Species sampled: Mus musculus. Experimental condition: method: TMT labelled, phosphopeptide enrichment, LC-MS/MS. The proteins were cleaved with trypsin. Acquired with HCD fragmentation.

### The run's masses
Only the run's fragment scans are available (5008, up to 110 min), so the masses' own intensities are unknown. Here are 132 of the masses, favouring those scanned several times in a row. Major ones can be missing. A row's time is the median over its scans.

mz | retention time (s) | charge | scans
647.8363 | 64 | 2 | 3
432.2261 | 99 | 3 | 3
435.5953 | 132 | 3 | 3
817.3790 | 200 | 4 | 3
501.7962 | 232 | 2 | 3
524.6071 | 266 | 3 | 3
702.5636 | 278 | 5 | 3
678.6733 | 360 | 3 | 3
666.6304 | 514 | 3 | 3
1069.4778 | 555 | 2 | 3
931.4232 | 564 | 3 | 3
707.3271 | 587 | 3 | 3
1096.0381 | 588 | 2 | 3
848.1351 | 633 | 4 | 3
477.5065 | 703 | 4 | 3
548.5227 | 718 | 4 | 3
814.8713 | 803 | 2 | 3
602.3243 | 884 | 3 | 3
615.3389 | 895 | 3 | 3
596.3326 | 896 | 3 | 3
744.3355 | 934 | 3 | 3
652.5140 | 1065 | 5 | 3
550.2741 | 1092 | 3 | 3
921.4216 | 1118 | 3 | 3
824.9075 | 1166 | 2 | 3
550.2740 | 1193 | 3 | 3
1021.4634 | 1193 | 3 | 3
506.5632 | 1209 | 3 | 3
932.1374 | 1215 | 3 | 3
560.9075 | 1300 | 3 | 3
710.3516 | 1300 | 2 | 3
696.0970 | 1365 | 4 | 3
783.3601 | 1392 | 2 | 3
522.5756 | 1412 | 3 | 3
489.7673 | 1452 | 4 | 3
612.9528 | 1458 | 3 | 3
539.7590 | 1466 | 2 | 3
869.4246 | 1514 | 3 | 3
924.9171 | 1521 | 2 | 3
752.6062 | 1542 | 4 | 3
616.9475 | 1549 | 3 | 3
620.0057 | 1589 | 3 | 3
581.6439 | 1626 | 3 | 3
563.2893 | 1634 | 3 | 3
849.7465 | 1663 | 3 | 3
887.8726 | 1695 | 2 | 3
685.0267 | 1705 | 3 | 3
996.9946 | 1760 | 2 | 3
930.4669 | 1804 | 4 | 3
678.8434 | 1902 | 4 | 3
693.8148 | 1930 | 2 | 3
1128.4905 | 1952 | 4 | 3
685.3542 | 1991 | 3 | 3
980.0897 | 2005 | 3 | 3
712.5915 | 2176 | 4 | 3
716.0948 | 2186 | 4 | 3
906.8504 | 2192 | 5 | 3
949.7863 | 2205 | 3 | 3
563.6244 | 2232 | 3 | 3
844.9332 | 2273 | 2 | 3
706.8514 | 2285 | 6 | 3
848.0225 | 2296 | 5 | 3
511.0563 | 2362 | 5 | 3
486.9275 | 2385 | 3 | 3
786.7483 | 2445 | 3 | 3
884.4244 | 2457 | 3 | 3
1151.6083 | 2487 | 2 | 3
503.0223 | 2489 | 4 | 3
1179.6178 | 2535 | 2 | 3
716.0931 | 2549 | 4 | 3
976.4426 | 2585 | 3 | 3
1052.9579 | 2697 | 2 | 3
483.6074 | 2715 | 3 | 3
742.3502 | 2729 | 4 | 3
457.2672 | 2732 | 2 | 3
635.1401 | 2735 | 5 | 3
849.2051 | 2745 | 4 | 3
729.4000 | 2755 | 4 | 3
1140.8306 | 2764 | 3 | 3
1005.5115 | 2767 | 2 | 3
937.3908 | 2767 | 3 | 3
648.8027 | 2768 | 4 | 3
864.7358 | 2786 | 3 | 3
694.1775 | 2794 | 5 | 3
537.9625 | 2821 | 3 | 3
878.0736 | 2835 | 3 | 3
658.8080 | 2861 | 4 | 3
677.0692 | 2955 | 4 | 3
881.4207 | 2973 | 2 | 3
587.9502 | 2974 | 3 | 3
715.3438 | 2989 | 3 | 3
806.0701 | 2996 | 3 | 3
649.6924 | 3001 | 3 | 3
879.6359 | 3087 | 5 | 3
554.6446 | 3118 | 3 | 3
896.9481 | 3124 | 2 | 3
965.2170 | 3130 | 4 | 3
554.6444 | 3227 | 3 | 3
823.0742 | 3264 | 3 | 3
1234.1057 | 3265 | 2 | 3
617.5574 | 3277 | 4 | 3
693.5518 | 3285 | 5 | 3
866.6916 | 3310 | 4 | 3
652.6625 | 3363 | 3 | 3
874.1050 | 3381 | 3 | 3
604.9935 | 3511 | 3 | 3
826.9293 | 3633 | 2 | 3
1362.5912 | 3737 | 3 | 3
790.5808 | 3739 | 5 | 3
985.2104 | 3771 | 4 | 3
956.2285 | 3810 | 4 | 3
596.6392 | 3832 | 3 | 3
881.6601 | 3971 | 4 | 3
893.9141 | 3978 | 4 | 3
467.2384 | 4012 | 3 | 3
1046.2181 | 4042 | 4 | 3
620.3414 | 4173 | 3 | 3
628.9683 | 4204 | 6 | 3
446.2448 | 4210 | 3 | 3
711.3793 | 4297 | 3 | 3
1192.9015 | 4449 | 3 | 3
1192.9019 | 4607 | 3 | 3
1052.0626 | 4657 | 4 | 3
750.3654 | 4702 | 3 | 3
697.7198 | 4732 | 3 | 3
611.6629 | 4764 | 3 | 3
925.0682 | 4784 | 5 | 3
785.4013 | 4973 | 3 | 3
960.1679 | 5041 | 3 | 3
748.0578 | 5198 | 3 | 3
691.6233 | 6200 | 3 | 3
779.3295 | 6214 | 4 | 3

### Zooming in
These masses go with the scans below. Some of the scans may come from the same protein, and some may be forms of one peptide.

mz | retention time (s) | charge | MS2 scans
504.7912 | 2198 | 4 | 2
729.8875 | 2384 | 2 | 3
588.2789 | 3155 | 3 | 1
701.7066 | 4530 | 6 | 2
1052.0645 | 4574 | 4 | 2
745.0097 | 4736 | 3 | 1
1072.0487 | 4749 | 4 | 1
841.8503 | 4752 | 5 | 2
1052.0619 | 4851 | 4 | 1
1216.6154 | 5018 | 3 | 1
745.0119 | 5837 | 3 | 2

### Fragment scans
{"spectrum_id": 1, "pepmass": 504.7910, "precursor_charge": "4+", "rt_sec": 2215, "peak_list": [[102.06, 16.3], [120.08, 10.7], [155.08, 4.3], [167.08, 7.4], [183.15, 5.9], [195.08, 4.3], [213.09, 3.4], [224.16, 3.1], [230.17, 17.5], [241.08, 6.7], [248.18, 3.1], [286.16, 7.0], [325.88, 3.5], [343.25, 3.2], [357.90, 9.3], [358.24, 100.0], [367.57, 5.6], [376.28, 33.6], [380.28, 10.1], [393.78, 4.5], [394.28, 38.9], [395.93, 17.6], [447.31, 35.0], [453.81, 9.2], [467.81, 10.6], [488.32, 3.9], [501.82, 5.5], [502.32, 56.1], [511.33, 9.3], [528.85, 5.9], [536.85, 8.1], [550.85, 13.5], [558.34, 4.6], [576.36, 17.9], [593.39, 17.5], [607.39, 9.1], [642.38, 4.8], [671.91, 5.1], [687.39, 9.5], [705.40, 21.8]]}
Top candidate: [+229.1629]-ISK[+229.1629]FS[+79.9663]PIEEAK[+229.1629]
Match probability: 0.99
Source protein: Protein bassoon (Bsn, O88737)
Peak labels:
376.28  y1
447.31  y2
224.16  y2^2
576.36  y3
705.40  y4
343.25  b1
394.28  b3^2
467.81  b4^2
558.34  y3-H2O
687.39  y4-H2O
502.32  b5-H3PO4^2
550.85  b6-H3PO4^2
607.39  b7-H3PO4^2
671.91  b8-H3PO4^2
102.06  E immonium
120.08  F immonium
230.17  cleaved tag

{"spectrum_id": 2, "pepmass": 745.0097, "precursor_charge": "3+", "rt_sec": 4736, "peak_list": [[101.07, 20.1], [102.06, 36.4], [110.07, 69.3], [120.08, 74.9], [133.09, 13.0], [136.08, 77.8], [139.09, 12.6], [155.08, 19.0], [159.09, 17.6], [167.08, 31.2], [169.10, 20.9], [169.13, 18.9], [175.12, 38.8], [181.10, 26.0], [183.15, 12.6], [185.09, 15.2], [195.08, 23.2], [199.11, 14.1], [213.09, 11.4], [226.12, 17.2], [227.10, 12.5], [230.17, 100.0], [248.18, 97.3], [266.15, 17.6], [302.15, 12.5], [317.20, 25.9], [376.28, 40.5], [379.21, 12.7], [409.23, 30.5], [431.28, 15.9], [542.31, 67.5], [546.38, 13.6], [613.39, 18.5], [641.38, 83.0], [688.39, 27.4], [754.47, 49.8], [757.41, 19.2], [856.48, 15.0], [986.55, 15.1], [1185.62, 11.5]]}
Top candidate: [+229.1629]-SPQVLYS[+79.9663]PVS[+79.9663]PLS[+79.9663]PHR
Match probability: 0.70
Source protein: Protein bassoon (Bsn, O88737), if the peptide is right
Peak labels:
175.12  y1
409.23  y3
317.20  b1
542.31  b3
641.38  b4
754.47  b5
688.39  y6-H3PO4
986.55  b7-H3PO4
613.39  a4
101.07  Q immonium
110.07  H immonium
136.08  Y immonium
230.17  cleaved tag

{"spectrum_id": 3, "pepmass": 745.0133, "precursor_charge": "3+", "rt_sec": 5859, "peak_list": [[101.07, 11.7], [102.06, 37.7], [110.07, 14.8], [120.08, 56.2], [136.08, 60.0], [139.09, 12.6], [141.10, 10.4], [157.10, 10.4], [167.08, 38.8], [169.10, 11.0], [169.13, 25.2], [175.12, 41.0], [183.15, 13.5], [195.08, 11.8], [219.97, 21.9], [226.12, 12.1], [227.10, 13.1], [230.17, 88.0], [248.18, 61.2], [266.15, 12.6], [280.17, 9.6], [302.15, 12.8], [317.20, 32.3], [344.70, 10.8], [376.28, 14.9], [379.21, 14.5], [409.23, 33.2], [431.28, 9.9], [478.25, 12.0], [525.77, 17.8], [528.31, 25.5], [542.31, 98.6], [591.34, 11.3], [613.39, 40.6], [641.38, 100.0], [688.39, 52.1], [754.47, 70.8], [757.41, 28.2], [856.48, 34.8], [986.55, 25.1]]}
Top candidate: [+229.1629]-SPQVLYS[+79.9663]PVS[+79.9663]PLS[+79.9663]PHR
Match probability: 0.55
Source protein: Protein bassoon (Bsn, O88737), if the peptide is right
Peak labels:
175.12  y1
409.23  y3
317.20  b1
542.31  b3
641.38  b4
754.47  b5
478.25  y4-H3PO4
591.34  y5-H3PO4
688.39  y6-H3PO4
344.70  y6-H3PO4^2
986.55  b7-H3PO4
613.39  a4
226.12  int PQ
101.07  Q immonium
110.07  H immonium
136.08  Y immonium
230.17  cleaved tag

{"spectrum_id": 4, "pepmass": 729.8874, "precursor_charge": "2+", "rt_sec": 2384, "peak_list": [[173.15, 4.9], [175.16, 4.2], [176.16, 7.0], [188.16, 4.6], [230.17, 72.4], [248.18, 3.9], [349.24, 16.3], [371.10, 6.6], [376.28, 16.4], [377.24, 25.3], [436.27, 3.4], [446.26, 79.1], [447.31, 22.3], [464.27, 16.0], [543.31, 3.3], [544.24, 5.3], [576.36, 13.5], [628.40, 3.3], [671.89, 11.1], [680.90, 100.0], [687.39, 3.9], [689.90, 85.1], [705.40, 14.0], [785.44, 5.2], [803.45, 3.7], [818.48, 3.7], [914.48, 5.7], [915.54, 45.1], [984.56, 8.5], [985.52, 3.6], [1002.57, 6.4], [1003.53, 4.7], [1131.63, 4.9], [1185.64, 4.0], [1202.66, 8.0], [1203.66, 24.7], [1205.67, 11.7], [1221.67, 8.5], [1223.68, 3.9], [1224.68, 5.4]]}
Compared with scan 1, the neutral mass is about 557.37 Da lighter. Recurring here: that scan's y1, y2, y3 and y4.
Top candidate: [+229.1629]-FS[+79.9663]PIEEAK[+229.1629]
Match probability: 0.99
Source protein: Protein bassoon (Bsn, O88737)
Peak labels:
376.28  y1
447.31  y2
576.36  y3
705.40  y4
818.48  y5
915.54  y6
377.24  b1
544.24  b2
687.39  y4-H2O
984.56  y7-H3PO4
446.26  b2-H3PO4
543.31  b3-H3PO4
785.44  b5-H3PO4
914.48  b6-H3PO4
985.52  b7-H3PO4
349.24  a1
680.90  parent-H3PO4^2
230.17  cleaved tag

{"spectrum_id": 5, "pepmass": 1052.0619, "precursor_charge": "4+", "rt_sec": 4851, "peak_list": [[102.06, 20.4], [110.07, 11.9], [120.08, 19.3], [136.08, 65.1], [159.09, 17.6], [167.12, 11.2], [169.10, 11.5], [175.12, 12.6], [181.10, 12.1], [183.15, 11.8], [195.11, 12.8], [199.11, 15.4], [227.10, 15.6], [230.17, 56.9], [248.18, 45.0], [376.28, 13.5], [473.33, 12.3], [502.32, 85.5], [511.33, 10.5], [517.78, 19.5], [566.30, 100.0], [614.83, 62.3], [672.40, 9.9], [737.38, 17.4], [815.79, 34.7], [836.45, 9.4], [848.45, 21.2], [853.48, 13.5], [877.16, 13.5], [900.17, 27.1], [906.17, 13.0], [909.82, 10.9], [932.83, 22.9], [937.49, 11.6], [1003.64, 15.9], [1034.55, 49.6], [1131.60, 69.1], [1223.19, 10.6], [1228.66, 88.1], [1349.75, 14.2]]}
Top candidate: [+229.1629]-ISK[+229.1629]FS[+79.9663]PIEEAK[+229.1629]DVESDLASYPPPTVSSSLTSR
Match probability: 0.75
Runners-up: [+229.1629]-IS[+79.9663]K[+229.1629]FSPIEEAK[+229.1629]DVESDLASYPPPTVSSSLTSR (0.15)
Too few site-determining ions to place the modification firmly.
Source protein: Protein bassoon (Bsn, O88737)
Peak labels, assuming the first:
175.12  y1
737.38  y7
836.45  y8
937.49  y9
1034.55  y10
517.78  y10^2
1131.60  y11
566.30  y11^2
1228.66  y12
614.83  y12^2
848.45  b16^3
909.82  b18^3
1003.64  b5-H3PO4
502.32  b5-H3PO4^2
1223.19  b16-H3PO4^2
167.12  int PP-CO
181.10  int PT-H2O
195.11  int PP
199.11  int PT
102.06  E immonium
120.08  F immonium
136.08  Y immonium
230.17  cleaved tag

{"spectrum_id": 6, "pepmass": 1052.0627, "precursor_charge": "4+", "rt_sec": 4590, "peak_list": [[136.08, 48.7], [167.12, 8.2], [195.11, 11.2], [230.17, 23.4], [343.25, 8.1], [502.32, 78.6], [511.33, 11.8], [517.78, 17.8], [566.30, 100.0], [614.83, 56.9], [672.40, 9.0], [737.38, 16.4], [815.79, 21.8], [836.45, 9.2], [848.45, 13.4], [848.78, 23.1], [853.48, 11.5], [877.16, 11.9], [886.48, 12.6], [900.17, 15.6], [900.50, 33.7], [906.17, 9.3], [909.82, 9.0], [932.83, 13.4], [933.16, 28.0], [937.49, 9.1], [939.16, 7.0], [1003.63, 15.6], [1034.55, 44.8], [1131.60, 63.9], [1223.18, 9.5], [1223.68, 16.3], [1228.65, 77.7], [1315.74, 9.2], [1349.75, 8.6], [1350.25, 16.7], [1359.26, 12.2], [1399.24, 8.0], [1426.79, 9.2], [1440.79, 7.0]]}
Top candidate: [+229.1629]-ISK[+229.1629]FS[+79.9663]PIEEAK[+229.1629]DVESDLASYPPPTVSSSLTSR
Match probability: 0.75
Runners-up: [+229.1629]-IS[+79.9663]K[+229.1629]FSPIEEAK[+229.1629]DVESDLASYPPPTVSSSLTSR (0.15)
Too few site-determining ions to place the modification firmly.
Source protein: Protein bassoon (Bsn, O88737)
Peak labels, assuming the first:
737.38  y7
836.45  y8
937.49  y9
1034.55  y10
517.78  y10^2
1131.60  y11
566.30  y11^2
1228.65  y12
614.83  y12^2
343.25  b1
1440.79  b8
848.45  b16^3
909.82  b18^3
1003.63  b5-H3PO4
502.32  b5-H3PO4^2
1223.18  b16-H3PO4^2
1399.24  b19-NH3^2
167.12  int PP-CO
195.11  int PP
136.08  Y immonium
230.17  cleaved tag
848.78  b16^3 13C
1223.68  b16-H3PO4^2 13C

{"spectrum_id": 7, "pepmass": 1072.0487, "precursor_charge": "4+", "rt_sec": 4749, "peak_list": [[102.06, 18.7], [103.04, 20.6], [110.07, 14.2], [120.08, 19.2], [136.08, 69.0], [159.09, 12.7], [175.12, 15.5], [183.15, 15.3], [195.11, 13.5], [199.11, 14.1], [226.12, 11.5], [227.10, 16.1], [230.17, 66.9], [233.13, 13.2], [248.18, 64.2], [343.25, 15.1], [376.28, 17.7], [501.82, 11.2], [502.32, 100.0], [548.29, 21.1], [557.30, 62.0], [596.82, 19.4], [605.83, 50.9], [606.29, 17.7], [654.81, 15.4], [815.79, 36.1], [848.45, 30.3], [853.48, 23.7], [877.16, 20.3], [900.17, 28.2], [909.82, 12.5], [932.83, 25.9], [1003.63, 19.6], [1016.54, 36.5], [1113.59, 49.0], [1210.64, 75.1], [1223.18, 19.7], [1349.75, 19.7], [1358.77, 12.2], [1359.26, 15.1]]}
Top candidate: [+229.1629]-ISK[+229.1629]FS[+79.9663]PIEEAK[+229.1629]DVESDLASYPPPTVSSSLTS[+79.9663]R
Match probability: 0.15
Runners-up: [+229.1629]-ISK[+229.1629]FS[+79.9663]PIEEAK[+229.1629]DVESDLASYPPPTVS[+79.9663]SSLTSR (0.15); [+229.1629]-ISK[+229.1629]FS[+79.9663]PIEEAK[+229.1629]DVESDLASYPPPTVSSS[+79.9663]LTSR (0.15); [+229.1629]-ISK[+229.1629]FS[+79.9663]PIEEAK[+229.1629]DVESDLASYPPPTVSS[+79.9663]SLTSR (0.10)
Too few site-determining ions to place the modification firmly.
Source protein: Protein bassoon (Bsn, O88737), if the peptide is right
Peak labels, assuming the first:
175.12  y1
606.29  y11^2
654.81  y12^2
343.25  b1
848.45  b16^3
909.82  b18^3
1016.54  y10-H3PO4
1113.59  y11-H3PO4
557.30  y11-H3PO4^2
1210.64  y12-H3PO4
605.83  y12-H3PO4^2
1003.63  b5-H3PO4
502.32  b5-H3PO4^2
1223.18  b16-H3PO4^2
195.11  int PP
199.11  int PT
102.06  E immonium
120.08  F immonium
136.08  Y immonium
230.17  cleaved tag

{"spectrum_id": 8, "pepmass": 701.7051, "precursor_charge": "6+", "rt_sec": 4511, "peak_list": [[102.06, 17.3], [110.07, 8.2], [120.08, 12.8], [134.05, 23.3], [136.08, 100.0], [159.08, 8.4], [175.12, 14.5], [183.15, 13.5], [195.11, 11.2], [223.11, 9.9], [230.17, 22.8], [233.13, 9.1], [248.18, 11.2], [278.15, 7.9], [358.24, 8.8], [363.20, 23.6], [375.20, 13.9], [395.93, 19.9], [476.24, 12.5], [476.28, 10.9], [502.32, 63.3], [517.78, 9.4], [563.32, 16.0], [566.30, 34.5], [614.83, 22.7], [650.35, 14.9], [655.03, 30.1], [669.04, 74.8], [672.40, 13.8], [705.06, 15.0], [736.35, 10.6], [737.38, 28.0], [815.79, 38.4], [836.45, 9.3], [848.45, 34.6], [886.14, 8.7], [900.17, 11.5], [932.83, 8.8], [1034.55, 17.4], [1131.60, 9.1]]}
Top candidate: [+229.1629]-ISK[+229.1629]FS[+79.9663]PIEEAK[+229.1629]DVESDLASYPPPTVSSSLTSR
Match probability: 0.75
Runners-up: [+229.1629]-IS[+79.9663]K[+229.1629]FSPIEEAK[+229.1629]DVESDLASYPPPTVSSSLTSR (0.10)
Too few site-determining ions to place the modification firmly.
Source protein: Protein bassoon (Bsn, O88737)
Peak labels, assuming the first:
175.12  y1
363.20  y3
476.28  y4
563.32  y5
650.35  y6
737.38  y7
836.45  y8
1034.55  y10
517.78  y10^2
1131.60  y11
566.30  y11^2
614.83  y12^2
705.06  b12^3
848.45  b16^3
886.14  b17^3
502.32  b5-H3PO4^2
159.08  int AS
195.11  int PP
102.06  E immonium
120.08  F immonium
136.08  Y immonium
230.17  cleaved tag

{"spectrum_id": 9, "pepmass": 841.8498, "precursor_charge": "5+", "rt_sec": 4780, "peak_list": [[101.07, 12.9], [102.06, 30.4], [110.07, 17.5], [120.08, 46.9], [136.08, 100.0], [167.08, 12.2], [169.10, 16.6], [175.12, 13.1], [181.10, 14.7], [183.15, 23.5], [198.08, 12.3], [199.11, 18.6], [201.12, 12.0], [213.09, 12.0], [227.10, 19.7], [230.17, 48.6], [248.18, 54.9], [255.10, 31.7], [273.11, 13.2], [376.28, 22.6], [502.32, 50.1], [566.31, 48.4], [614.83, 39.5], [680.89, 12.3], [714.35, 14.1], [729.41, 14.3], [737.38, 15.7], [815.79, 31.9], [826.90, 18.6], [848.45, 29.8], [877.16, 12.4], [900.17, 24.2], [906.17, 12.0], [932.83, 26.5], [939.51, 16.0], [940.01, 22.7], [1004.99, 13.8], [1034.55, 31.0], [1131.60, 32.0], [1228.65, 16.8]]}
Top candidate: [+229.1629]-ISK[+229.1629]FS[+79.9663]PIEEAK[+229.1629]DVESDLASYPPPTVSSSLTSR
Match probability: 0.50
Runners-up: [+229.1629]-IS[+79.9663]K[+229.1629]FSPIEEAK[+229.1629]DVESDLASYPPPTVSSSLTSR (0.10)
Too few site-determining ions to place the modification firmly.
Source protein: Protein bassoon (Bsn, O88737), if the peptide is right
Peak labels, assuming the first:
175.12  y1
737.38  y7
1034.55  y10
1131.60  y11
566.31  y11^2
1228.65  y12
614.83  y12^2
848.45  b16^3
502.32  b5-H3PO4^2
181.10  int PT-H2O
199.11  int PT
201.12  int TV
102.06  E immonium
120.08  F immonium
136.08  Y immonium
230.17  cleaved tag

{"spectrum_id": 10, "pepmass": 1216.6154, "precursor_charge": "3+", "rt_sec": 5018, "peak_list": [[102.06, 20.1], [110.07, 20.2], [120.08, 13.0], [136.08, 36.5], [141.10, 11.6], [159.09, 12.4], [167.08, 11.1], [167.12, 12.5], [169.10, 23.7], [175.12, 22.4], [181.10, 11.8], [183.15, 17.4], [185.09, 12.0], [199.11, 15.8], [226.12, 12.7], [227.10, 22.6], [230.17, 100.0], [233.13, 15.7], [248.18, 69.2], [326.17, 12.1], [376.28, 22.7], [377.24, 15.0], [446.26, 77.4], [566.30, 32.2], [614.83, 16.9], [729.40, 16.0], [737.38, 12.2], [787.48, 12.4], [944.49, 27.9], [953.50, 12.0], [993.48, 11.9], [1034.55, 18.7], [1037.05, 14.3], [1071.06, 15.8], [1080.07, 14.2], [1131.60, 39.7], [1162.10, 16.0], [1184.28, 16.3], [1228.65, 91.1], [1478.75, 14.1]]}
Top candidate: [+229.1629]-FS[+79.9663]PIEEAK[+229.1629]DVESDLASYPPPTVSSSLTSR
Match probability: 0.90
Source protein: Protein bassoon (Bsn, O88737)
Peak labels:
175.12  y1
737.38  y7
1034.55  y10
1131.60  y11
566.30  y11^2
1228.65  y12
614.83  y12^2
1478.75  y14
377.24  b1
993.48  b13^2
446.26  b2-H3PO4
729.40  b9-H3PO4^2
944.49  b13-H3PO4^2
1080.07  b16-H3PO4^2
181.10  int PT-H2O
199.11  int PT
102.06  E immonium
120.08  F immonium
136.08  Y immonium
230.17  cleaved tag

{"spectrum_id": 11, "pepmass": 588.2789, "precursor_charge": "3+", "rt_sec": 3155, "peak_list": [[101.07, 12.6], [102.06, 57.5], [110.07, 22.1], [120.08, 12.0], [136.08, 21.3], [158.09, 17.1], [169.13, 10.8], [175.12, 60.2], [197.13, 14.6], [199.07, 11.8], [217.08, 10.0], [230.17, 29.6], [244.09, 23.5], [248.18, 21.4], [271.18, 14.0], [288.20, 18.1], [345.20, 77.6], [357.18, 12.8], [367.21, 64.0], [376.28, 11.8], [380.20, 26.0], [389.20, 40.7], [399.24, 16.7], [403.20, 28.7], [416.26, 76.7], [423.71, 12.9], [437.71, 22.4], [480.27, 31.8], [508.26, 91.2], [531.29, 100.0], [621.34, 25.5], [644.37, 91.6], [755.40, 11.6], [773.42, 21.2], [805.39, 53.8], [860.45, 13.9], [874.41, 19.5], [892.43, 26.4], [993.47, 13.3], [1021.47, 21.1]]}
Top candidate: [+229.1629]-DYLSDS[+79.9663]ELN[+0.9840]QLR
Match probability: 0.90
Source protein: Protein bassoon (Bsn, O88737)
Peak labels:
175.12  y1
288.20  y2
416.26  y3
531.29  y4
644.37  y5
773.42  y6
345.20  b1
508.26  b2
621.34  b3
158.09  y1-NH3
271.18  y2-NH3
399.24  y3-NH3
755.40  y6-H2O
805.39  b5-H2O
892.43  b6-H3PO4
1021.47  b7-H3PO4
480.27  a2
244.09  int N[+0.9840]Q
357.18  int LN[+0.9840]Q
101.07  Q immonium
102.06  E immonium
136.08  Y immonium
230.17  cleaved tag

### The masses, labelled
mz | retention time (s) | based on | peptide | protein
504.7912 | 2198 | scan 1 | [+229.1629]-ISK[+229.1629]FS[+79.9663]PIEEAK[+229.1629] | Bsn
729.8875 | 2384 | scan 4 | [+229.1629]-FS[+79.9663]PIEEAK[+229.1629] | Bsn
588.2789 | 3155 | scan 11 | [+229.1629]-DYLSDS[+79.9663]ELN[+0.9840]QLR | Bsn
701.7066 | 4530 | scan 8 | [+229.1629]-ISK[+229.1629]FS[+79.9663]PIEEAK[+229.1629]DVESDLASYPPPTVSSSLTSR (site uncertain) | Bsn
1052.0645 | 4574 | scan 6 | [+229.1629]-ISK[+229.1629]FS[+79.9663]PIEEAK[+229.1629]DVESDLASYPPPTVSSSLTSR (site uncertain) | Bsn
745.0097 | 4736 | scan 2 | [+229.1629]-SPQVLYS[+79.9663]PVS[+79.9663]PLS[+79.9663]PHR (uncertain) | Bsn, if the peptide is right
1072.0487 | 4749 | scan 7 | [+229.1629]-ISK[+229.1629]FS[+79.9663]PIEEAK[+229.1629]DVESDLASYPPPTVSSSLTS[+79.9663]R (only a guess) | Bsn, if the peptide is right
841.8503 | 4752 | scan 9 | [+229.1629]-ISK[+229.1629]FS[+79.9663]PIEEAK[+229.1629]DVESDLASYPPPTVSSSLTSR (uncertain) | Bsn, if the peptide is right
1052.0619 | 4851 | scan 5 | [+229.1629]-ISK[+229.1629]FS[+79.9663]PIEEAK[+229.1629]DVESDLASYPPPTVSSSLTSR (site uncertain) | Bsn
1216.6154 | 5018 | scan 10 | [+229.1629]-FS[+79.9663]PIEEAK[+229.1629]DVESDLASYPPPTVSSSLTSR | Bsn
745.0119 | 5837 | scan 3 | [+229.1629]-SPQVLYS[+79.9663]PVS[+79.9663]PLS[+79.9663]PHR (uncertain) | Bsn, if the peptide is right

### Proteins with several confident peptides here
- Scans 1, 4, 5, 6, 8, 10 and 11: 5 peptides of Protein bassoon (Bsn, O88737). These scans cover residues 3019-3030 and 3378-3409 of its 3942 residues. Scans 2, 3, 7 and 9 may belong here too.